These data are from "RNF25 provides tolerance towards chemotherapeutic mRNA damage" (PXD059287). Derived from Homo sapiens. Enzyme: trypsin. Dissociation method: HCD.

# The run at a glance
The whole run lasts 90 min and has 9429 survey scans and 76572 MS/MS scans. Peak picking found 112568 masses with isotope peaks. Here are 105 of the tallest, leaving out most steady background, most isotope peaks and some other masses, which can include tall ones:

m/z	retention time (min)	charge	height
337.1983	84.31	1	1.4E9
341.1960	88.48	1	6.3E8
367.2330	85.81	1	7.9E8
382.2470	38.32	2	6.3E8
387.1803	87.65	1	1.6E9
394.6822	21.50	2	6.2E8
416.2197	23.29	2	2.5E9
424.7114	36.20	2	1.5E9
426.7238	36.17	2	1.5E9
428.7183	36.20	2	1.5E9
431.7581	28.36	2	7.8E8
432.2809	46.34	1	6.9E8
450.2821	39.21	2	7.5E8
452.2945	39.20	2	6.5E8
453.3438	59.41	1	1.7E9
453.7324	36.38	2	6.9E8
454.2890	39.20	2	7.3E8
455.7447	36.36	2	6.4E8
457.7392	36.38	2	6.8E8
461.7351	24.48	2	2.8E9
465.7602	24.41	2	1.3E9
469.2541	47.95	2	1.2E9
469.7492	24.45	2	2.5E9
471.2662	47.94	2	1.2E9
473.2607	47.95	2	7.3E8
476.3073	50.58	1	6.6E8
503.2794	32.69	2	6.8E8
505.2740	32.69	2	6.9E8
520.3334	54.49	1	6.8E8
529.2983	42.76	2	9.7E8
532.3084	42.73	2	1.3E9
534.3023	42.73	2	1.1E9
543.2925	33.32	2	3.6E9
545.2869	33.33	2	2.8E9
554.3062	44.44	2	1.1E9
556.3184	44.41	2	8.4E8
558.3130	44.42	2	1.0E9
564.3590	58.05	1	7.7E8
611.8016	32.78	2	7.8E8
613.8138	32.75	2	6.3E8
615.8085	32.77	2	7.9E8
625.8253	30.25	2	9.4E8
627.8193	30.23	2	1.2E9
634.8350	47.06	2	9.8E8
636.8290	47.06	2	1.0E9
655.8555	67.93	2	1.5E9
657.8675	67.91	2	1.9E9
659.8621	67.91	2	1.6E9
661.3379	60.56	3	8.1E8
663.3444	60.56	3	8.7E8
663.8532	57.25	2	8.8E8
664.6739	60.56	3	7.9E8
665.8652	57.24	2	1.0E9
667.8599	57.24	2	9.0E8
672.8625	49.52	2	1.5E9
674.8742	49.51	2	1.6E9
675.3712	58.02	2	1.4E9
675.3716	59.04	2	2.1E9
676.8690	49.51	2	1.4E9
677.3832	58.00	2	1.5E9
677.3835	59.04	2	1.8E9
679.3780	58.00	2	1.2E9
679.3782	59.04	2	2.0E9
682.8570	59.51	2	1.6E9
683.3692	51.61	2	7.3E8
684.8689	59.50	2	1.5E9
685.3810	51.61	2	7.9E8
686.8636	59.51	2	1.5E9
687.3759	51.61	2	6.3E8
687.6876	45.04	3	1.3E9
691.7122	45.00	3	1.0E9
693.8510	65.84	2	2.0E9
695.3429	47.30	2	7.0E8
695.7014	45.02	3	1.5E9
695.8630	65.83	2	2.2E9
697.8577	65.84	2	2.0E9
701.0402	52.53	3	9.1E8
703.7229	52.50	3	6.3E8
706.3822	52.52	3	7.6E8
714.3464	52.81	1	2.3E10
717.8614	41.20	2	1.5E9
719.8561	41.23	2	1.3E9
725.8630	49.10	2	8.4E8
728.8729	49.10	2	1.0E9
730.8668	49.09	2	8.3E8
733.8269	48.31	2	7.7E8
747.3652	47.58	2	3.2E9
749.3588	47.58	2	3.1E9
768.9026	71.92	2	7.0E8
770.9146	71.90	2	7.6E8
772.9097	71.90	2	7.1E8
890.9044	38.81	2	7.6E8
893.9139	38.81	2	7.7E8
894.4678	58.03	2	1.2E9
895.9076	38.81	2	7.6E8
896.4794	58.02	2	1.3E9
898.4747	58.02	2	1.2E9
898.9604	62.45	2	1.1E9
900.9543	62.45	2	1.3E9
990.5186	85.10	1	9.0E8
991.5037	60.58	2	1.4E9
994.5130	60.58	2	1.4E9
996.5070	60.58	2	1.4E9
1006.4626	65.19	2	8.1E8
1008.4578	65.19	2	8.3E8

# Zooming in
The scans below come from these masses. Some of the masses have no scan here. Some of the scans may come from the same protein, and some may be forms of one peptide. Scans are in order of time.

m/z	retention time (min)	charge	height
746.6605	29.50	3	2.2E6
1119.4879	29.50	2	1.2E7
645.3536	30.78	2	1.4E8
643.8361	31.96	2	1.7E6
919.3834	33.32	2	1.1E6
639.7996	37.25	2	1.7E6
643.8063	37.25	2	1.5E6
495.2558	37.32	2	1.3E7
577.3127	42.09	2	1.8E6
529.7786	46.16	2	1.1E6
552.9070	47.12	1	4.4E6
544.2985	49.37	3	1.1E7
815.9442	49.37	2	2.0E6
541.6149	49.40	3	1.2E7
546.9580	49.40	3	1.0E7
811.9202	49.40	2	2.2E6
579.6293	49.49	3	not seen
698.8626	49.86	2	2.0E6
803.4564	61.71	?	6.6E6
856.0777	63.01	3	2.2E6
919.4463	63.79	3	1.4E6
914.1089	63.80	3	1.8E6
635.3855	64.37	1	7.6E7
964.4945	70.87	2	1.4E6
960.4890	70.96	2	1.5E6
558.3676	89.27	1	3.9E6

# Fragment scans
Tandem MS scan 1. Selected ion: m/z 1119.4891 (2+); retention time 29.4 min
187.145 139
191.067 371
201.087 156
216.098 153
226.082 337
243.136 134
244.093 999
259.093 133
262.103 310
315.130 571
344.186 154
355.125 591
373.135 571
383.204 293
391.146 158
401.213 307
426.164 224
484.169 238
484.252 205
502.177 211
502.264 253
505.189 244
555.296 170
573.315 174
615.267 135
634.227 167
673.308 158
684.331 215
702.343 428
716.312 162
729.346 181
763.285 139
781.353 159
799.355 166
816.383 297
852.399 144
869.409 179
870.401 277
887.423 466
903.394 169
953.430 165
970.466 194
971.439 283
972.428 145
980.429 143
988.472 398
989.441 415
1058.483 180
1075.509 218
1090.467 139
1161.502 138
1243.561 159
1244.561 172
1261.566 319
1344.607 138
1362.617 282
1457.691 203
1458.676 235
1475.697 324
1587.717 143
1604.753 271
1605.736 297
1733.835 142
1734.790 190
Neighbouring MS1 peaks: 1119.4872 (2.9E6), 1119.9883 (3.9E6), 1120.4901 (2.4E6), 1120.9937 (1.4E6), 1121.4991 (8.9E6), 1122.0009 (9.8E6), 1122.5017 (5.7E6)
Top candidate: ASK[+114.0429]TAENATSGETLEENEAGD - 0.99
Source protein: Proliferation-associated protein 2G4 (PA2G4, Q9UQ80)
Fragment ions:
191.067: y_2
201.087: AE internal
243.136: LE internal
244.093: y_3-H2O
259.093: EE internal
262.103: y_3
315.130: AEN internal
373.135: y_4-H2O
383.204: b_3-H2O
391.146: y_4
401.213: b_3
484.252: b_4-H2O
502.177: EENE internal
502.264: b_4
505.189: y_5
555.296: b_5-H2O
634.227: y_6
684.331: b_6-H2O
702.343: b_6
729.346: b_14-H2O++
799.355: b_7-NH3
816.383: b_7
869.409: b_8-H2O
870.401: b_8-NH3
887.423: b_8
970.466: b_9-H2O
971.439: b_9-NH3
980.429: b_18-NH3++
988.472: b_9
1058.483: b_10-NH3
1075.509: b_10
1243.561: b_12-H2O
1244.561: b_12-H2O iso1
1261.566: b_12
1344.607: b_13-H2O
1362.617: b_13
1457.691: b_14-H2O
1458.676: b_14-NH3
1475.697: b_14
1587.717: b_15-NH3
1604.753: b_15

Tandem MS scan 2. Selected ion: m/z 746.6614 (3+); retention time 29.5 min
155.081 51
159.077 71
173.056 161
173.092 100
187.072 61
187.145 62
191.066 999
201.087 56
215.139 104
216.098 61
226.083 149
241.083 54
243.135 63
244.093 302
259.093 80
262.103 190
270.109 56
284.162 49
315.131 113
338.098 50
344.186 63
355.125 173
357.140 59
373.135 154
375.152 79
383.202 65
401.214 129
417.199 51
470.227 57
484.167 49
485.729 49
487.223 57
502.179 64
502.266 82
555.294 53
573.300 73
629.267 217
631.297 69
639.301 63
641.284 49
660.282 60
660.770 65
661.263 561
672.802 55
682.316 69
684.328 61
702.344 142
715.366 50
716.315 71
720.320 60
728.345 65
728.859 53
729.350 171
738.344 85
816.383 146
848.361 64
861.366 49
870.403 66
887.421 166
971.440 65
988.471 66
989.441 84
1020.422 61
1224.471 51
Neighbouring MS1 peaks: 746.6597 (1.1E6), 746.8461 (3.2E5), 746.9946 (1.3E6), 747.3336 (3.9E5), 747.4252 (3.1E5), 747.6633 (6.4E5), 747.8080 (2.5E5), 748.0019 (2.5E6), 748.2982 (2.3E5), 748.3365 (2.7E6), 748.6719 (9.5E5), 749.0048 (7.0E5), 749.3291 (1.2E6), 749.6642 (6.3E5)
Same neutral mass as scan 1, at another charge and at about the same time. Shared peaks include that scan's b_3, b_4, b_6, b_7, b_8, b_9, y_2 and y_3.
Top candidate: ASK[+114.0429]TAENATSGETLEENEAGD - 0.99
Source protein: Proliferation-associated protein 2G4 (PA2G4, Q9UQ80)
Fragment ions:
155.081: TA-H2O internal
159.077: b_2
173.056: y_2-H2O
173.092: TA internal
187.072: GE internal
187.145: TL-CO internal
191.066: y_2
201.087: AE internal
215.139: TL internal
241.083: EE-H2O internal
243.135: LE internal
244.093: y_3-H2O
259.093: EE internal
262.103: y_3
315.131: AEN internal
373.135: y_4-H2O
375.152: TSGE internal
383.202: b_3-H2O
401.214: b_3
485.729: b_9-H2O++
502.179: EENE internal
502.266: b_4
555.294: b_5-H2O
573.300: b_5
672.802: b_13-H2O++
684.328: b_6-H2O
702.344: b_6
729.350: b_14-H2O++
738.344: b_14++
816.383: b_7
870.403: b_8-NH3
887.421: b_8
971.440: b_9-NH3
988.471: b_9

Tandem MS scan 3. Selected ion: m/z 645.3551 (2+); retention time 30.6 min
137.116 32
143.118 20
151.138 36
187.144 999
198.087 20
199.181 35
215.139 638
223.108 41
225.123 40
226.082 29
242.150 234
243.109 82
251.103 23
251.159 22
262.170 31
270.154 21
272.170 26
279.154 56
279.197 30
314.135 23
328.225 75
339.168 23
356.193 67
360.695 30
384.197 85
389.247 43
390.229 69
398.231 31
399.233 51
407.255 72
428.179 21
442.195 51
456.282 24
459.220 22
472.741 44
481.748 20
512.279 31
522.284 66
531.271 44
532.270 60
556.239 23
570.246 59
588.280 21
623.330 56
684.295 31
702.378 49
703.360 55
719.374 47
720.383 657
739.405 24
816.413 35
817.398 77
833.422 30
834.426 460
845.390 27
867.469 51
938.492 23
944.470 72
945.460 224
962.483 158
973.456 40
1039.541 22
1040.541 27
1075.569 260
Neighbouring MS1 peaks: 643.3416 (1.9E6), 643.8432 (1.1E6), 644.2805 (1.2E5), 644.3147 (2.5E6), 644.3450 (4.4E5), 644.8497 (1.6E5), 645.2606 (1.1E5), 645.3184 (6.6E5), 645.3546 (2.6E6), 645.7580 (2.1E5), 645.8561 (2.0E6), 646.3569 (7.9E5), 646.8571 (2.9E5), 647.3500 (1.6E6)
Top candidate: TIIQNPTDQQK[+4.0251] - 0.99
Source protein: Proliferation-associated protein 2G4 (PA2G4, Q9UQ80)
Fragment ions:
151.138: y_1
187.144: a_2
215.139: b_2
242.150: IQ internal
243.109: QN internal
262.170: y_2-NH3
279.197: y_2
314.135: PTD internal
328.225: b_3
356.193: IQN internal
360.695: y_6++
389.247: y_3-H2O
390.229: y_3-NH3
407.255: y_3
428.179: NPTD internal
442.195: PTDQ internal
456.282: b_4
472.741: y_8-H2O++
481.748: y_8++
522.284: y_4
623.330: y_5
702.378: y_6-H2O
703.360: y_6-NH3
720.383: y_6
816.413: y_7-H2O
817.398: y_7-NH3
834.426: y_7
944.470: y_8-H2O
945.460: y_8-NH3
962.483: y_8
1075.569: y_9

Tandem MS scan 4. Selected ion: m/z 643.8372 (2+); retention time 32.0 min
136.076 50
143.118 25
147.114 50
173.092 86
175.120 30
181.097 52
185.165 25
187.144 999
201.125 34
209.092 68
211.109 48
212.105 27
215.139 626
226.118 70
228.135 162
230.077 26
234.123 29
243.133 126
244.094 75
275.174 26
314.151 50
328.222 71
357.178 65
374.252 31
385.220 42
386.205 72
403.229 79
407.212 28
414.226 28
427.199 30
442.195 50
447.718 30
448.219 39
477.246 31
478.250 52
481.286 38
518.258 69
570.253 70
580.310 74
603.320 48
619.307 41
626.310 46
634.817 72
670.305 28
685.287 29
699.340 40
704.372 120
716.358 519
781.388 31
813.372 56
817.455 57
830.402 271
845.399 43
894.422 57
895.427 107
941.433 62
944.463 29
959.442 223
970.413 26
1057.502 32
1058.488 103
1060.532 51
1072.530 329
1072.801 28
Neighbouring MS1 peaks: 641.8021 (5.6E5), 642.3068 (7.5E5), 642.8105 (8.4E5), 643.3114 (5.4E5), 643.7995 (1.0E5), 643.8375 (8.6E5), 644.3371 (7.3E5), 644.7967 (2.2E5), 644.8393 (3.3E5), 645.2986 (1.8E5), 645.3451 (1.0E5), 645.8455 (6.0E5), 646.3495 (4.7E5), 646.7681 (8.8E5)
Compared with scan 3, this peptide measures about 3.04 Da lighter. Shared peaks include that scan's b_2 and b_3. Moved by the same mass: scan 3's y_8 to 959.442, y_9 to 1072.530.
Top candidate: TIIQ[+0.9840]NPTDQQK - 0.99
Source protein: Proliferation-associated protein 2G4 (PA2G4, Q9UQ80)
Fragment ions:
147.114: y_1
187.144: a_2
212.105: NP internal
215.139: b_2
243.133: IQ[+0.9840] internal
244.094: Q[+0.9840]N internal
275.174: y_2
328.222: b_3
357.178: IQ[+0.9840]N internal
385.220: y_3-H2O
386.205: y_3-NH3
403.229: y_3
442.195: Q[+0.9840]NPT internal
518.258: y_4
570.253: PTDQQ internal
619.307: y_5
699.340: y_6-NH3
716.358: y_6
813.372: y_7-NH3
830.402: y_7
941.433: y_8-H2O
959.442: y_8
1072.530: y_9

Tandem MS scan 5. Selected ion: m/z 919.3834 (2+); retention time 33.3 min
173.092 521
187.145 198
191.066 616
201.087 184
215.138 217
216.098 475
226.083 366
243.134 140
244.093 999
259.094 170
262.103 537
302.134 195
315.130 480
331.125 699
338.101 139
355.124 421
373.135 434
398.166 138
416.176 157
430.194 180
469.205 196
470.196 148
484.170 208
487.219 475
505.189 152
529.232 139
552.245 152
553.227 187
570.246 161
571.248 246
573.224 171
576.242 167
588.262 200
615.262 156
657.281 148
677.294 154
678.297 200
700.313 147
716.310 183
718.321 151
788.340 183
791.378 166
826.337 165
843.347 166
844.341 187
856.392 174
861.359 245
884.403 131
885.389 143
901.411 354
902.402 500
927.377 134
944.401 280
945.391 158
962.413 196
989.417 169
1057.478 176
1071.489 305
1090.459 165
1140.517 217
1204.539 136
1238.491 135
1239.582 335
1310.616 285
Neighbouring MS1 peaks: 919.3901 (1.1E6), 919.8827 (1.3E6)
Against scan 2, the neutral mass is about 400.21 Da lighter. Shared peaks include that scan's y_2 and y_3. Moved by the same mass: scan 2's b_5 to 173.092 (b_2 here), b_6 to 302.134 (b_3 here), b_7 to 416.176 (b_4 here), b_8 to 487.219 (b_5 here), b_9 to 588.262 (b_6 here).
Top candidate: TAENATSGETLEENEAGD - 0.99
Source protein: Proliferation-associated protein 2G4 (PA2G4, Q9UQ80)
Fragment ions:
173.092: b_2
187.145: TL-CO internal
191.066: y_2
201.087: AE internal
215.138: TL internal
243.134: LE internal
244.093: y_3-H2O
259.094: EE internal
262.103: y_3
302.134: b_3
315.130: AEN internal
373.135: y_4-H2O
398.166: b_4-H2O
416.176: b_4
469.205: b_5-H2O
487.219: b_5
505.189: y_5
570.246: b_6-H2O
588.262: b_6
657.281: b_7-H2O
843.347: b_9-H2O
861.359: b_9
944.401: b_10-H2O
962.413: b_10
1057.478: b_11-H2O
1204.539: b_12

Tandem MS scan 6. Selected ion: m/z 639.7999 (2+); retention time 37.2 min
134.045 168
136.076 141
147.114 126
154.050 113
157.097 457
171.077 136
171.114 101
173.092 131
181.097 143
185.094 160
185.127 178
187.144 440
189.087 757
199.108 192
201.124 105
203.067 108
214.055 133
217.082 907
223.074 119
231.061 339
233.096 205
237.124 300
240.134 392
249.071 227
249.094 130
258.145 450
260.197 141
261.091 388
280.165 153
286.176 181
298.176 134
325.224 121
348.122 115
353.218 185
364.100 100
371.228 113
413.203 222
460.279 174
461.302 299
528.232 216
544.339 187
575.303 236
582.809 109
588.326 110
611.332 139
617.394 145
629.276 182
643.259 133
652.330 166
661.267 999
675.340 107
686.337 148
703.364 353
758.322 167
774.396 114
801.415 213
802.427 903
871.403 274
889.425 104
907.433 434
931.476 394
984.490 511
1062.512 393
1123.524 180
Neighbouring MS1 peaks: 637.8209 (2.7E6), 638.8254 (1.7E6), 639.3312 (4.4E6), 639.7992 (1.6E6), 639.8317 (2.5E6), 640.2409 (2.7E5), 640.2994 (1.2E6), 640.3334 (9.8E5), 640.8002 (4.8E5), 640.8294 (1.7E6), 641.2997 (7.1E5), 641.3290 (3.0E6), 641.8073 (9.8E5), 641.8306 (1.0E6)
Top candidate: SEMEVQDAELK - 0.99
Source protein: Proliferation-associated protein 2G4 (PA2G4, Q9UQ80)
Fragment ions:
147.114: y_1
189.087: a_2
217.082: b_2
260.197: y_2
348.122: b_3
371.228: y_3-H2O
460.279: y_4
575.303: y_5
686.337: y_6-NH3
703.364: y_6
802.427: y_7
931.476: y_8
1062.512: y_9

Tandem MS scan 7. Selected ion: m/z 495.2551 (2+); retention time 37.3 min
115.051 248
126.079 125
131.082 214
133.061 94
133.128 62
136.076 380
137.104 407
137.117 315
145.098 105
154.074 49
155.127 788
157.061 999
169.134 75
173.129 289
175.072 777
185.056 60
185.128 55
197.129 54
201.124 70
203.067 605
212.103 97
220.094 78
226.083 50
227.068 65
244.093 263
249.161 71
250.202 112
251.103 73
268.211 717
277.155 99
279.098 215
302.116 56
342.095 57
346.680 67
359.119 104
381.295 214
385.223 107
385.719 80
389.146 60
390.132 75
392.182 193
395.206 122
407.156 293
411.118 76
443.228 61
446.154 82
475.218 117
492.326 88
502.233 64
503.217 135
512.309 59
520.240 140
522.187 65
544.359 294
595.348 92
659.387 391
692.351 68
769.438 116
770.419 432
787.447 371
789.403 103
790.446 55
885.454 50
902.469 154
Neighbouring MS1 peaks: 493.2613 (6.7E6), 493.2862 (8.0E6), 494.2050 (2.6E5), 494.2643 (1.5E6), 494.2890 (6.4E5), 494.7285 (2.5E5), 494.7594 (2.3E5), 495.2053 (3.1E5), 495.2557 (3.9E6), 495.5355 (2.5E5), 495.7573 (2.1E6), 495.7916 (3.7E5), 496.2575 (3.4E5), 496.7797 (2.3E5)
Top candidate: SDQDYILK[+8.0142] - 0.99
Source protein: Proliferation-associated protein 2G4 (PA2G4, Q9UQ80)
Fragment ions:
136.076: Y immonium
137.117: y_1-H2O
155.127: y_1
175.072: a_2
185.056: b_2-H2O
203.067: b_2
244.093: DQ internal
249.161: YI-CO internal
250.202: y_2-H2O
251.103: DY-CO internal
268.211: y_2
277.155: YI internal
279.098: DY internal
359.119: DQD internal
381.295: y_3
385.223: y_6-H2O++
392.182: DYI internal
407.156: QDY internal
443.228: y_7-NH3++
446.154: b_4
520.240: QDYI internal
522.187: DQDY internal
544.359: y_4
659.387: y_5
769.438: y_6-H2O
770.419: y_6-NH3
787.447: y_6
885.454: y_7-NH3
902.469: y_7

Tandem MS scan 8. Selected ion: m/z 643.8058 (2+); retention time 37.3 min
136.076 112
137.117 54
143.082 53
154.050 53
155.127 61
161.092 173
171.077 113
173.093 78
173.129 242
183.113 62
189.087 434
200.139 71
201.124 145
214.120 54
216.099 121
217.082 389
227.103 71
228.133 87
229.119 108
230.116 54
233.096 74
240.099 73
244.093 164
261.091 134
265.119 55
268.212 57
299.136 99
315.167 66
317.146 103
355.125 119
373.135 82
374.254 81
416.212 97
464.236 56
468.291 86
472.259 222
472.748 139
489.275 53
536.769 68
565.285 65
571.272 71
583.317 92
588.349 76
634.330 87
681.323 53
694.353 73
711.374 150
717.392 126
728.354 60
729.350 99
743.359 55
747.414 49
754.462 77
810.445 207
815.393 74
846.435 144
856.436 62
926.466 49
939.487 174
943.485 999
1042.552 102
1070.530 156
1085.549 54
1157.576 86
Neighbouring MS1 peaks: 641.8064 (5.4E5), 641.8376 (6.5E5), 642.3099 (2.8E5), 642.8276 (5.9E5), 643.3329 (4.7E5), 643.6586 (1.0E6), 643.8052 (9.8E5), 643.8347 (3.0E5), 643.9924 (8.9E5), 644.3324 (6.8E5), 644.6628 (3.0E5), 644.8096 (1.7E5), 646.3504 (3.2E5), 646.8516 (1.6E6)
Against scan 6, the neutral mass is about 8.01 Da heavier. Shared peaks include that scan's b_2. Shifted by that mass: that scan's y_1 to 155.127, y_2 to 268.212, y_4 to 468.291, y_5 to 583.317, y_6 to 711.374.
Top candidate: SEMEVQDAELK[+8.0142] - 0.99
Source protein: Proliferation-associated protein 2G4 (PA2G4, Q9UQ80)
Fragment ions:
137.117: y_1-H2O
155.127: y_1
189.087: a_2
217.082: b_2
268.212: y_2
468.291: y_4
583.317: y_5
694.353: y_6-NH3
711.374: y_6
810.445: y_7
939.487: y_8
1070.530: y_9

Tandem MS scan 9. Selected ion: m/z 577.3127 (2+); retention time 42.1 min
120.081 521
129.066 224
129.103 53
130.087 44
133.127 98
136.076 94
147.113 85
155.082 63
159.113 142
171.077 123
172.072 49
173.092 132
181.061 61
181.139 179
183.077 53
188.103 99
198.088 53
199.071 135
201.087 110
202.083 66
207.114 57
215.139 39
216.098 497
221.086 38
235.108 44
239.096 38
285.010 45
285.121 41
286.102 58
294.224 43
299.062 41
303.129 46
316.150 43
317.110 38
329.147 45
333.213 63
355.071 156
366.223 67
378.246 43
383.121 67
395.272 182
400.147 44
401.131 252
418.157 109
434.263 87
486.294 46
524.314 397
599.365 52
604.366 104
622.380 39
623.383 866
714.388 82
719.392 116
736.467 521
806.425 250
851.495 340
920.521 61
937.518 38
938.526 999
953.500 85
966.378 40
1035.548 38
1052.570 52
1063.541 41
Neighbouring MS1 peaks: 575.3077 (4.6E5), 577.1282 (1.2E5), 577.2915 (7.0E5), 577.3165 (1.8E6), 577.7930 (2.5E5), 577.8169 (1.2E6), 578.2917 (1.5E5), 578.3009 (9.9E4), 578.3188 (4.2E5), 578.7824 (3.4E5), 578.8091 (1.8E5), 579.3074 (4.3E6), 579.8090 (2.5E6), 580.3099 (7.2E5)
Top candidate: TNSDIVETLR[+6.0201] - 0.99
Source protein: Myocyte-specific enhancer factor 2C (MEF2C, Q06413) (or a close relative)
Fragment ions:
181.139: y_1
188.103: a_2
198.088: b_2-H2O
199.071: b_2-NH3
202.083: NS internal
215.139: TL internal
216.098: b_2
285.121: b_3-H2O
286.102: b_3-NH3
294.224: y_2
303.129: b_3
316.150: SDI internal
317.110: NSD internal
378.246: y_3-NH3
395.272: y_3
400.147: b_4-H2O
401.131: b_4-NH3
418.157: b_4
524.314: y_4
623.383: y_5
736.467: y_6
851.495: y_7
920.521: y_8-H2O
938.526: y_8
1035.548: y_9-NH3
1052.570: y_9

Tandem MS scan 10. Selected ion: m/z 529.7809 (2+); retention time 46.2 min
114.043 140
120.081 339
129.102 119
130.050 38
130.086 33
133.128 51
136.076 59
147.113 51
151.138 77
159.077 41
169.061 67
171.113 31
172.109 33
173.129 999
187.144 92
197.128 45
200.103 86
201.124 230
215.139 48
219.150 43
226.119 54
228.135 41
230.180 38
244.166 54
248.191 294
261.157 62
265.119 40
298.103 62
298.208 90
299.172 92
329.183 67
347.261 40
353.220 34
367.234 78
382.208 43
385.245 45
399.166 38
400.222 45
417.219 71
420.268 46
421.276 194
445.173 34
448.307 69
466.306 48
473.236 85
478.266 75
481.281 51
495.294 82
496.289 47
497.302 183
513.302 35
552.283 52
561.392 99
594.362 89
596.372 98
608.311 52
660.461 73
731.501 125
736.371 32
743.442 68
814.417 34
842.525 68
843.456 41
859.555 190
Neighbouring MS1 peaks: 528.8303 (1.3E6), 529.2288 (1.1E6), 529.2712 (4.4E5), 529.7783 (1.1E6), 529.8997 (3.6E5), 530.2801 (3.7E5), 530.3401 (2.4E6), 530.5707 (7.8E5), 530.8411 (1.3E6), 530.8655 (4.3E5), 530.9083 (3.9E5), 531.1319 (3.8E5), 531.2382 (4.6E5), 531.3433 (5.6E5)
Top candidate: EGEFVAQFK[+4.0251] - 0.85 or anything else - 0.15
Source protein: Proliferation-associated protein 2G4 (PA2G4, Q9UQ80)
Fragment ions:
120.081: F immonium
133.128: y_1-H2O
151.138: y_1
159.077: a_2
169.061: b_2-H2O
298.103: b_3-H2O
298.208: y_2
445.173: b_4-H2O
497.302: y_4
596.372: y_5
743.442: y_6

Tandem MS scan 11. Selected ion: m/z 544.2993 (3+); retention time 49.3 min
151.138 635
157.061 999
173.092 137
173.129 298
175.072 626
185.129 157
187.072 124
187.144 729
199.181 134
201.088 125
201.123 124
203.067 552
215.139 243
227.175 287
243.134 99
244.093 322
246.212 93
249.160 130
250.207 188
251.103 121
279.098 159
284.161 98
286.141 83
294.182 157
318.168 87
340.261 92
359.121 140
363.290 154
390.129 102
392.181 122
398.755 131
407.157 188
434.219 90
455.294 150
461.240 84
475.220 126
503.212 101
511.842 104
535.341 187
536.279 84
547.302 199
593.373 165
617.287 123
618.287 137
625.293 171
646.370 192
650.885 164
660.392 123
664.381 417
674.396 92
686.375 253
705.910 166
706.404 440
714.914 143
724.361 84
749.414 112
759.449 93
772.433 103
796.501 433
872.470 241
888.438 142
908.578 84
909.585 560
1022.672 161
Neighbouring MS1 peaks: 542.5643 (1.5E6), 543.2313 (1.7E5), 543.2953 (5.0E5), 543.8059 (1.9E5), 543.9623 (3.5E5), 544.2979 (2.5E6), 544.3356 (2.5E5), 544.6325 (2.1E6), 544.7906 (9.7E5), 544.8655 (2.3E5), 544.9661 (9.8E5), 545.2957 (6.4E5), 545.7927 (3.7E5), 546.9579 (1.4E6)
Relative to scan 7, the neutral mass is about 641.38 Da heavier. The peaks in common include scan 7's b_2. Shifted by that mass: that scan's y_1 to 796.501 (y_7 here), y_2 to 909.585 (y_8 here), y_3 to 1022.672 (y_9 here).
Top candidate: SDQDYILK[+4.0251]EGDLVK[+4.0251] - 0.99
Source protein: Proliferation-associated protein 2G4 (PA2G4, Q9UQ80)
Fragment ions:
151.138: y_1
175.072: a_2
187.072: EG internal
199.181: IL-CO internal
203.067: b_2
227.175: IL internal
244.093: DQ internal
246.212: LK[+4.0251] internal
250.207: y_2
251.103: DY-CO internal
279.098: DY internal
286.141: GDL internal
359.121: DQD internal
363.290: y_3
392.181: DYI internal
398.755: y_7++
407.157: QDY internal
434.219: K[+4.0251]EGD internal
455.294: y_8++
511.842: y_9++
535.341: y_5
593.373: y_10++
646.370: y_6-H2O
650.885: y_11++
664.381: y_6
705.910: y_12-H2O++
706.404: y_12-NH3++
714.914: y_12++
772.433: y_13++
796.501: y_7
909.585: y_8
1022.672: y_9

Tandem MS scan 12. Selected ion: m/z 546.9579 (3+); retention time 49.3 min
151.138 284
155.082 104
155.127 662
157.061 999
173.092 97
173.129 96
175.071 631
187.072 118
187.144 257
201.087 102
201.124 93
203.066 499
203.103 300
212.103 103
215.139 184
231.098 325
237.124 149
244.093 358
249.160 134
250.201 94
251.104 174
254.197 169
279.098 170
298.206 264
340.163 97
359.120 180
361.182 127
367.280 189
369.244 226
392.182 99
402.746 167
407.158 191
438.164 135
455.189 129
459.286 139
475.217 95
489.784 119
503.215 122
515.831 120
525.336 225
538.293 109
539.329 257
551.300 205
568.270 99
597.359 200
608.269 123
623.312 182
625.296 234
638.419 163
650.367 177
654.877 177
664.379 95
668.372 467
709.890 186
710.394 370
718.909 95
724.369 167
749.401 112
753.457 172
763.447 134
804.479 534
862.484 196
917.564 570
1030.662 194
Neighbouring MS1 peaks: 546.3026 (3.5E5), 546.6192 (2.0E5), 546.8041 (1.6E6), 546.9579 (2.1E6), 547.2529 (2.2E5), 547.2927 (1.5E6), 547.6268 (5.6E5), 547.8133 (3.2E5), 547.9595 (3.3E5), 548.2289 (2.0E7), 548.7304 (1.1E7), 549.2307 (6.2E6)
Relative to scan 7, this peptide measures about 649.36 Da heavier. Shared peaks include scan 7's b_2 and y_1. Shifted by that mass: scan 7's y_2 to 917.564 (y_8 here), y_3 to 1030.662 (y_9 here).
Top candidate: SDQDYILK[+8.0142]EGDLVK[+8.0142] - 0.99
Source protein: Proliferation-associated protein 2G4 (PA2G4, Q9UQ80)
Fragment ions:
155.127: y_1
175.071: a_2
187.072: EG internal
203.066: b_2
244.093: DQ internal
250.201: LK[+8.0142] internal
251.104: DY-CO internal
254.197: y_2
279.098: DY internal
359.120: DQD internal
367.280: y_3
392.182: DYI internal
402.746: y_7++
407.158: QDY internal
459.286: y_8++
515.831: y_9++
539.329: y_5
597.359: y_10++
650.367: y_6-H2O
654.877: y_11++
668.372: y_6
709.890: y_12-H2O++
710.394: y_12-NH3++
718.909: y_12++
804.479: y_7
917.564: y_8
1030.662: y_9

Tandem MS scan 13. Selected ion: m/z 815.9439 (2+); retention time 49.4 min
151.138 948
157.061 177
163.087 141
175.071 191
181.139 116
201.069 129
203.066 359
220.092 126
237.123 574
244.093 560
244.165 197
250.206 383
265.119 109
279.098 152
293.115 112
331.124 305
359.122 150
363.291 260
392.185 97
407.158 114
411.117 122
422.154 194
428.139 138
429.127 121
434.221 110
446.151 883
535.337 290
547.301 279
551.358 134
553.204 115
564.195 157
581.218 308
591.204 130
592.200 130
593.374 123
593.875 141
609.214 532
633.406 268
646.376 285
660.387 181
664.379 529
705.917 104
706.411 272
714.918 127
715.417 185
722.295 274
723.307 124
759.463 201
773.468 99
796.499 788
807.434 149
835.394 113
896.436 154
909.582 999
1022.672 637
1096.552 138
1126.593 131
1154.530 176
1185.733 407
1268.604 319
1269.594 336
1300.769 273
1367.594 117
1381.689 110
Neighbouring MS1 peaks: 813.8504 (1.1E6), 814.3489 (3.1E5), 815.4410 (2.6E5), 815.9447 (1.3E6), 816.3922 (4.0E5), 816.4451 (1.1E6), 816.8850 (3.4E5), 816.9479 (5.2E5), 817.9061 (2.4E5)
The same neutral mass as scan 11, in a different charge state and at about the same time. Recurring here: scan 11's y_3, y_5, y_6, y_7, y_8, y_9, y_10++ and y_12++.
Top candidate: SDQDYILK[+4.0251]EGDLVK[+4.0251] - 0.99
Source protein: Proliferation-associated protein 2G4 (PA2G4, Q9UQ80)
Fragment ions:
151.138: y_1
175.071: a_2
203.066: b_2
244.093: DQ internal
250.206: y_2
279.098: DY internal
331.124: b_3
359.122: DQD internal
363.291: y_3
392.185: DYI internal
407.158: QDY internal
428.139: b_4-H2O
429.127: b_4-NH3
434.221: K[+4.0251]EGD internal
446.151: b_4
535.337: y_5
581.218: a_5
591.204: b_5-H2O
592.200: b_5-NH3
593.374: y_10++
593.875: y_10++ iso1
609.214: b_5
646.376: y_6-H2O
664.379: y_6
705.917: y_12-H2O++
706.411: y_12-NH3++
714.918: y_12++
715.417: y_12++ iso1
722.295: b_6
796.499: y_7
807.434: parent-NH3++
835.394: b_7
909.582: y_8
1022.672: y_9
1096.552: b_9
1185.733: y_10
1268.604: b_11
1300.769: y_11
1381.689: b_12

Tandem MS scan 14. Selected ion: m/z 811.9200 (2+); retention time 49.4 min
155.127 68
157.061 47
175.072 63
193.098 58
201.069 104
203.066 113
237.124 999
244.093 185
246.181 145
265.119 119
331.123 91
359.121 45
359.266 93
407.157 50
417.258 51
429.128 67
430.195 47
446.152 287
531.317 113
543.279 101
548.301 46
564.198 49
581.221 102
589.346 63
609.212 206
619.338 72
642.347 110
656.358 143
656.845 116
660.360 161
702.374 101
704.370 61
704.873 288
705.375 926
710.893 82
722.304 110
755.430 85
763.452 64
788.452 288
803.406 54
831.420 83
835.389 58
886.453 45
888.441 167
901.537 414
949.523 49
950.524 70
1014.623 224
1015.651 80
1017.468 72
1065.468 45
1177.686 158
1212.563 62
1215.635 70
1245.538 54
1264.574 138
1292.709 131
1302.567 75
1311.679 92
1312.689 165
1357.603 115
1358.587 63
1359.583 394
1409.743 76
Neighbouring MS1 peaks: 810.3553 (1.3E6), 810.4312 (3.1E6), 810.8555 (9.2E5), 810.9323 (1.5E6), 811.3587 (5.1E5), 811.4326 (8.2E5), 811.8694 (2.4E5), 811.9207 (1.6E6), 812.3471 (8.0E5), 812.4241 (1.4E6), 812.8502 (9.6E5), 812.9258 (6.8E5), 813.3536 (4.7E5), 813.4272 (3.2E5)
Against scan 13, the neutral mass is about 8.05 Da lighter. Recurring here: that scan's b_2, b_3, b_4, b_5, b_6 and b_7. Shifted by that mass, divided by the ion's charge: scan 13's y_7 to 788.452, y_8 to 901.537, y_9 to 1014.623, y_10 to 1177.686, y_10++ to 589.346.
Top candidate: SDQDYILKEGDLVK - 0.99
Source protein: Proliferation-associated protein 2G4 (PA2G4, Q9UQ80)
Fragment ions:
175.072: a_2
203.066: b_2
246.181: y_2
331.123: b_3
359.121: DQD internal
359.266: y_3
407.157: QDY internal
429.128: b_4-NH3
430.195: KEGD internal
446.152: b_4
531.317: y_5
581.221: a_5
589.346: y_10++
609.212: b_5
642.347: y_6-H2O
660.360: y_6
702.374: y_12-NH3++
710.893: y_12++
722.304: b_6
788.452: y_7
803.406: parent-NH3++
835.389: b_7
901.537: y_8
1014.623: y_9
1177.686: y_10
1264.574: b_11
1292.709: y_11

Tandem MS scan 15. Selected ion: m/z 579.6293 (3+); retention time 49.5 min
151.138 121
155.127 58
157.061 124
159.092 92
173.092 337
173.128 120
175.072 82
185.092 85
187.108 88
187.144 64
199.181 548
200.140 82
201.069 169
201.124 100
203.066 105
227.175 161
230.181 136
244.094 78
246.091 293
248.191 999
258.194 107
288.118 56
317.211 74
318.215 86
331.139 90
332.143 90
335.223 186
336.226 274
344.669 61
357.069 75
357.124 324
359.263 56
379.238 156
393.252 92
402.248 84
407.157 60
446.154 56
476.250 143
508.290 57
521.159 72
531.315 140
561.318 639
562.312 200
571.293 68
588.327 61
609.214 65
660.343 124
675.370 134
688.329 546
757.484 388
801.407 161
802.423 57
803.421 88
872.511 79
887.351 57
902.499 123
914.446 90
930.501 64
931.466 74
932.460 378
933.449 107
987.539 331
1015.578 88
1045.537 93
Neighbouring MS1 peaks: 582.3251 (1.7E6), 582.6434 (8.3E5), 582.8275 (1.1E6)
Against scan 14, the neutral mass is about 114.04 Da heavier. Shared peaks include scan 14's b_2, b_4, b_5, y_3 and y_5. Shifted by that mass: that scan's y_7 to 902.499, y_8 to 1015.578.
Top candidate: SDQDYILK[+114.0429]EGDLVK - 0.60 or SDQDYILKEGDLVK[+114.0429] - 0.30
The doubt is over which residue is modified.
Source protein: Proliferation-associated protein 2G4 (PA2G4, Q9UQ80)
Fragment ions, assuming the first:
175.072: a_2
203.066: b_2
359.263: y_3
446.154: b_4
508.290: y_8++
531.315: y_5
609.214: b_5
660.343: y_6
902.499: y_7
1015.578: y_8

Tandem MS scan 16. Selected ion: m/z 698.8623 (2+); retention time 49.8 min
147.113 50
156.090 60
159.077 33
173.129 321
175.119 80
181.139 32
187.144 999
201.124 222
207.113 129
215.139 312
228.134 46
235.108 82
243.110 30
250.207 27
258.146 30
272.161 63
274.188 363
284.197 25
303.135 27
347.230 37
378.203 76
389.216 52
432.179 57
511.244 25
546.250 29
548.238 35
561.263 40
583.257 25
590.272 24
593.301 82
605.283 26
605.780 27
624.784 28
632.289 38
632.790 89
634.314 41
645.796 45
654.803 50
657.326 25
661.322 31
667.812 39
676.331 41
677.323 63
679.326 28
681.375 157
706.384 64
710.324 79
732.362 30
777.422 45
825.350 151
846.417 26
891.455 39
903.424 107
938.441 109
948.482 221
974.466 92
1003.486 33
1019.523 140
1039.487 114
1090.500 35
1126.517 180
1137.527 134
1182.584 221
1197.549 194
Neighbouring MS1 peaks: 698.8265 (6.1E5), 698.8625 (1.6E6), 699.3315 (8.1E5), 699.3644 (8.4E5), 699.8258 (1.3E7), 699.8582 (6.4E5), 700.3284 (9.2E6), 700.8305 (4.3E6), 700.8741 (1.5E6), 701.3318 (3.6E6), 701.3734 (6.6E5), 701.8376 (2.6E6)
Top candidate: none found

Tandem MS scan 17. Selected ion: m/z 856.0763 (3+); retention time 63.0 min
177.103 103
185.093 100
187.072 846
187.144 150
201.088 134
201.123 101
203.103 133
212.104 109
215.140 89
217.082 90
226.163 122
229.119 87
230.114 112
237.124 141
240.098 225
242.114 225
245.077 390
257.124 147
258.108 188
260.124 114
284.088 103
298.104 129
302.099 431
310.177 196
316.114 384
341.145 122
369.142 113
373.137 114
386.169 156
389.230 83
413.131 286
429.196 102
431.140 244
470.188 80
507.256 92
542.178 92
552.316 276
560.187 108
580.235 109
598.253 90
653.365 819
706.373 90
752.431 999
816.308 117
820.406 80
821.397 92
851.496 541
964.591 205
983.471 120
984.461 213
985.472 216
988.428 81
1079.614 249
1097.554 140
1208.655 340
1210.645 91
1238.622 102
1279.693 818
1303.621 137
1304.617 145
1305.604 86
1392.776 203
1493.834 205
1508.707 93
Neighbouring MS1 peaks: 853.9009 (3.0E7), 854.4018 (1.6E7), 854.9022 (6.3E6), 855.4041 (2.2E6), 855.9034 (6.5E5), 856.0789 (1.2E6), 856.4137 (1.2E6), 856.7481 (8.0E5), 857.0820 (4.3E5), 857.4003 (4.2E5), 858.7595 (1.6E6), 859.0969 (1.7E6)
Top candidate: [+42.0106]-SGEDEQQEQTIAEDLVVTK[+114.0429]YK - 0.99
Source protein: Proliferation-associated protein 2G4 (PA2G4, Q9UQ80)
Fragment ions:
187.072: b_2
187.144: TI-CO internal
201.088: AE internal
201.123: VT internal
212.104: QT-H2O internal
215.140: TI internal
217.082: ED-CO internal
229.119: DL internal
230.114: QT internal
240.098: EQ-H2O internal
245.077: ED internal
257.124: QQ internal
258.108: EQ internal
284.088: GED-H2O internal
298.104: b_3-H2O
302.099: GED internal
310.177: y_2
316.114: b_3
373.137: DEQ internal
386.169: EQQ internal
413.131: b_4-H2O
429.196: IAED internal
431.140: b_4
507.256: TK[+114.0429]Y internal
542.178: b_5-H2O
552.316: y_3
560.187: b_5
653.365: y_4
752.431: y_5
816.308: b_7
851.496: y_6
964.591: y_7
1079.614: y_8
1208.655: y_9
1279.693: y_10
1392.776: y_11
1493.834: y_12

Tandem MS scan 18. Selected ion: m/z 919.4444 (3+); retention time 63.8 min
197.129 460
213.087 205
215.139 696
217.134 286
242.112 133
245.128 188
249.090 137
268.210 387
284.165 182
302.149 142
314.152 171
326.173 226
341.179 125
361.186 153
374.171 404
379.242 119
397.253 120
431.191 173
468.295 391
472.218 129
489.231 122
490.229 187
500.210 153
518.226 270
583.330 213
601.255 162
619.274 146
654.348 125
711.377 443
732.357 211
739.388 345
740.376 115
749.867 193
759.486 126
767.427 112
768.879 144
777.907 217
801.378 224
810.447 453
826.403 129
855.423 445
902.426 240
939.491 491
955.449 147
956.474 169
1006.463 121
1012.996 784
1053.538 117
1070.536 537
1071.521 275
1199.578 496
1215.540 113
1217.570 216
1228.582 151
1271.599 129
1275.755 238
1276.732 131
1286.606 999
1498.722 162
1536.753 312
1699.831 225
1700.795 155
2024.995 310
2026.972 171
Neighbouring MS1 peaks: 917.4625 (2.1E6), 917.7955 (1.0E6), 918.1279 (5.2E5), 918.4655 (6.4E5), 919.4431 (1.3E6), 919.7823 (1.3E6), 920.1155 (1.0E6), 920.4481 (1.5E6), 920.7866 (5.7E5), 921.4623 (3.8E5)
Top candidate: ITSGPFEPDLYKSEM[+15.9949]EVQDAELK[+114.0429] - 0.60 or anything else - 0.40
Source protein: Proliferation-associated protein 2G4 (PA2G4, Q9UQ80), if the peptide is right
Fragment ions:
197.129: b_2-H2O
215.139: b_2
284.165: b_3-H2O
326.173: PDL internal
341.179: b_4-H2O
732.357: b_7
768.879: y_12++
955.449: y_15-H2O++
1012.996: y_16++
1199.578: y_19++
1271.599: y_21++
1536.753: y_12
1699.831: y_13
2024.995: y_16

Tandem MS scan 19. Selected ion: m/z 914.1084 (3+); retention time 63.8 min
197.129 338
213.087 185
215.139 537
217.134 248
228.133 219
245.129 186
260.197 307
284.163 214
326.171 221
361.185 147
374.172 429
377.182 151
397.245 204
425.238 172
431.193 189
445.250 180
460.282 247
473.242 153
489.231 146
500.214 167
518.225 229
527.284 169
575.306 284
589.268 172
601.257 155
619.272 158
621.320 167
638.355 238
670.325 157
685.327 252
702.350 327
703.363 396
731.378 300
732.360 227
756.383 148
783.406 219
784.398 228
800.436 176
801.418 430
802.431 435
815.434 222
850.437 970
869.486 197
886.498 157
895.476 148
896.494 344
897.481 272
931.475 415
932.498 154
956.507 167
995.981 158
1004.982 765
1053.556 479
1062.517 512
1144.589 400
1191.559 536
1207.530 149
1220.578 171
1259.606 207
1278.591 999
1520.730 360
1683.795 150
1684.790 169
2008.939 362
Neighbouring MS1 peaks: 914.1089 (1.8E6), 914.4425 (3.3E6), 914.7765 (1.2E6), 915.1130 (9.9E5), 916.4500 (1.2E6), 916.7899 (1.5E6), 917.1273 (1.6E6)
Compared with scan 6, the neutral mass is about 1461.72 Da heavier. Recurring here: that scan's y_2, y_4, y_5, y_6, y_7, y_8 and y_9.
Top candidate: ITSGPFEPDLYK[+114.0429]SEMEVQDAELK - 0.99
Source protein: Proliferation-associated protein 2G4 (PA2G4, Q9UQ80)
Fragment ions:
197.129: b_2-H2O
213.087: PD internal
215.139: b_2
217.134: PF-CO internal
228.133: VQ internal
245.129: PF internal
260.197: y_2
284.163: b_3-H2O
326.171: PDL internal
374.172: PFE internal
431.193: GPFE internal
460.282: y_4
575.306: y_5
703.363: y_6
731.378: PDLYK[+114.0429] internal
732.360: b_7
802.431: y_7
931.475: y_8
995.981: y_16-H2O++
1004.982: y_16++
1062.517: y_9
1191.559: y_10
1220.578: b_11
1278.591: y_11
1520.730: y_12
1683.795: y_13
1684.790: y_13 iso1

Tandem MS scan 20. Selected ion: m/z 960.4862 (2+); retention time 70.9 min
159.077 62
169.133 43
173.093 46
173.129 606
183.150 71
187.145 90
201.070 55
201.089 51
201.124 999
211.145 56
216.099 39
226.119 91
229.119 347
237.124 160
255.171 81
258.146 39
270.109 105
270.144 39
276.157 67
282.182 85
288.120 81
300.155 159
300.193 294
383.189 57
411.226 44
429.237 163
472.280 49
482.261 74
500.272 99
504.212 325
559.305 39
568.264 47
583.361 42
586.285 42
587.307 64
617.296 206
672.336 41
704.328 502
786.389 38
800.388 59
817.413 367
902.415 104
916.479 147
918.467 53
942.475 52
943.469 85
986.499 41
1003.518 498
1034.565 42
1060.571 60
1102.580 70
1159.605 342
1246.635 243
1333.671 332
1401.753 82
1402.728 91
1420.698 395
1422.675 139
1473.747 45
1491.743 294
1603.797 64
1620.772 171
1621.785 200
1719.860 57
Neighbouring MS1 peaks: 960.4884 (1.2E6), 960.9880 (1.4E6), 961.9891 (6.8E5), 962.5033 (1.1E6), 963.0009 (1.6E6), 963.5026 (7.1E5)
Top candidate: SLVEASSSGVSVLSLC[+125.0477]EK - 0.90
Source protein: Proliferation-associated protein 2G4 (PA2G4, Q9UQ80)
Fragment ions:
159.077: AS internal
173.093: EA-CO internal
173.129: a_2
201.089: EA internal
201.124: b_2
229.119: VE internal
258.146: y_2-H2O
270.109: EAS-H2O internal
276.157: y_2
282.182: b_3-H2O
288.120: EAS internal
300.155: VEA internal
300.193: b_3
411.226: b_4-H2O
429.237: b_4
472.280: a_5
482.261: b_5-H2O
500.272: b_5
504.212: y_3
559.305: a_6
587.307: b_6
617.296: y_4
704.328: y_5
800.388: b_9-H2O
817.413: y_6
916.479: y_7
986.499: y_8-NH3
1003.518: y_8
1102.580: y_9
1159.605: y_10
1246.635: y_11
1333.671: y_12
1420.698: y_13
1473.747: y_14-H2O
1491.743: y_14
1620.772: y_15
1621.785: y_15 iso1
1719.860: y_16

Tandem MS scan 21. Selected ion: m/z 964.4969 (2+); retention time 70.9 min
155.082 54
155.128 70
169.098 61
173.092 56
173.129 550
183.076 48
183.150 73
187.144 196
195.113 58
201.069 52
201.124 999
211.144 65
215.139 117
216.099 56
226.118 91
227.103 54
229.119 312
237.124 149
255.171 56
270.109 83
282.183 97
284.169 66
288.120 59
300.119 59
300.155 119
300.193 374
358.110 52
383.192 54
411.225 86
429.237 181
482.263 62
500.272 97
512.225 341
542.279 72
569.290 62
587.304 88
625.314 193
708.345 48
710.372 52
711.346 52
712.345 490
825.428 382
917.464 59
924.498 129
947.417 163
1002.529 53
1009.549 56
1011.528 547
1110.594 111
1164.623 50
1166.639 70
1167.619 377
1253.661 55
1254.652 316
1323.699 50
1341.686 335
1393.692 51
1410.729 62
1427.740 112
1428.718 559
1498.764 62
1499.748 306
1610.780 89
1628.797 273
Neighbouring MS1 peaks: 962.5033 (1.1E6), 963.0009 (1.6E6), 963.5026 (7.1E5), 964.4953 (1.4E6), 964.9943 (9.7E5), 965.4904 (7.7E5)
Relative to scan 20, the neutral mass is about 8.02 Da heavier. Shared peaks include scan 20's b_2, b_3, b_4, b_5 and b_6. Moved by the same mass: scan 20's y_3 to 512.225, y_4 to 625.314, y_5 to 712.345, y_6 to 825.428, y_7 to 924.498.
Top candidate: SLVEASSSGVSVLSLC[+125.0477]EK[+8.0142] - 0.90
Source protein: Proliferation-associated protein 2G4 (PA2G4, Q9UQ80)
Fragment ions:
155.128: y_1
173.129: a_2
201.124: b_2
229.119: VE internal
270.109: EAS-H2O internal
282.183: b_3-H2O
284.169: y_2
288.120: EAS internal
300.155: VEA internal
300.193: b_3
358.110: C[+125.0477]E internal
411.225: b_4-H2O
429.237: b_4
482.263: b_5-H2O
500.272: b_5
512.225: y_3
569.290: b_6-H2O
587.304: b_6
625.314: y_4
712.345: y_5
825.428: y_6
917.464: b_10
924.498: y_7
1011.528: y_8
1110.594: y_9
1167.619: y_10
1254.652: y_11
1341.686: y_12
1428.718: y_13
1499.748: y_14
1610.780: y_15-H2O
1628.797: y_15

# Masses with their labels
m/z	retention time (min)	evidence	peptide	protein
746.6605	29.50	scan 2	ASK[+114.0429]TAENATSGETLEENEAGD	PA2G4
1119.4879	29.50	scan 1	ASK[+114.0429]TAENATSGETLEENEAGD	PA2G4
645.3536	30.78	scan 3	TIIQNPTDQQK[+4.0251]	PA2G4
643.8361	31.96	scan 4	TIIQ[+0.9840]NPTDQQK	PA2G4
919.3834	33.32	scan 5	TAENATSGETLEENEAGD	PA2G4
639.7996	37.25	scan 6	SEMEVQDAELK	PA2G4
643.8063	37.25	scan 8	SEMEVQDAELK[+8.0142]	PA2G4
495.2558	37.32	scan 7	SDQDYILK[+8.0142]	PA2G4
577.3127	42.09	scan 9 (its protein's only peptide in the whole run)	TNSDIVETLR[+6.0201]	MEF2C (or a close relative) (rests on one peptide)
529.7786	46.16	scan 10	EGEFVAQFK[+4.0251]	PA2G4
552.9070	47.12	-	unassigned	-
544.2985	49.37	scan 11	SDQDYILK[+4.0251]EGDLVK[+4.0251]	PA2G4
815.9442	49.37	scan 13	SDQDYILK[+4.0251]EGDLVK[+4.0251]	PA2G4
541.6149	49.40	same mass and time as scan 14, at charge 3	SDQDYILKEGDLVK	PA2G4
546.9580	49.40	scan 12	SDQDYILK[+8.0142]EGDLVK[+8.0142]	PA2G4
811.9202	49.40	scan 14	SDQDYILKEGDLVK	PA2G4
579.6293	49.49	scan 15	SDQDYILK[+114.0429]EGDLVK (site uncertain)	PA2G4
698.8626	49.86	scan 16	unassigned	-
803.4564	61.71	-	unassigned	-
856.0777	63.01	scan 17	[+42.0106]-SGEDEQQEQTIAEDLVVTK[+114.0429]YK	PA2G4
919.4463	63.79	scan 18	ITSGPFEPDLYKSEM[+15.9949]EVQDAELK[+114.0429] (uncertain)	PA2G4, if the peptide is right
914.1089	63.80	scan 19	ITSGPFEPDLYK[+114.0429]SEMEVQDAELK	PA2G4
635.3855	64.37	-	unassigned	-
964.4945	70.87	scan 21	SLVEASSSGVSVLSLC[+125.0477]EK[+8.0142]	PA2G4
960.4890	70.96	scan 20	SLVEASSSGVSVLSLC[+125.0477]EK	PA2G4
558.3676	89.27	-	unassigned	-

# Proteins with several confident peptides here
- Scans 1, 2, 3, 4, 5, 6, 7, 8, 10, 11, 12, 13, 14, 15, 17, 19, 20 and 21: 10 peptides of Proliferation-associated protein 2G4 (PA2G4, Q9UQ80). These scans cover residues 2-22, 34-51, 94-107, 200-210, 312-320, 333-355 and 374-394 of its 394 residues. Scan 18 may belong here too.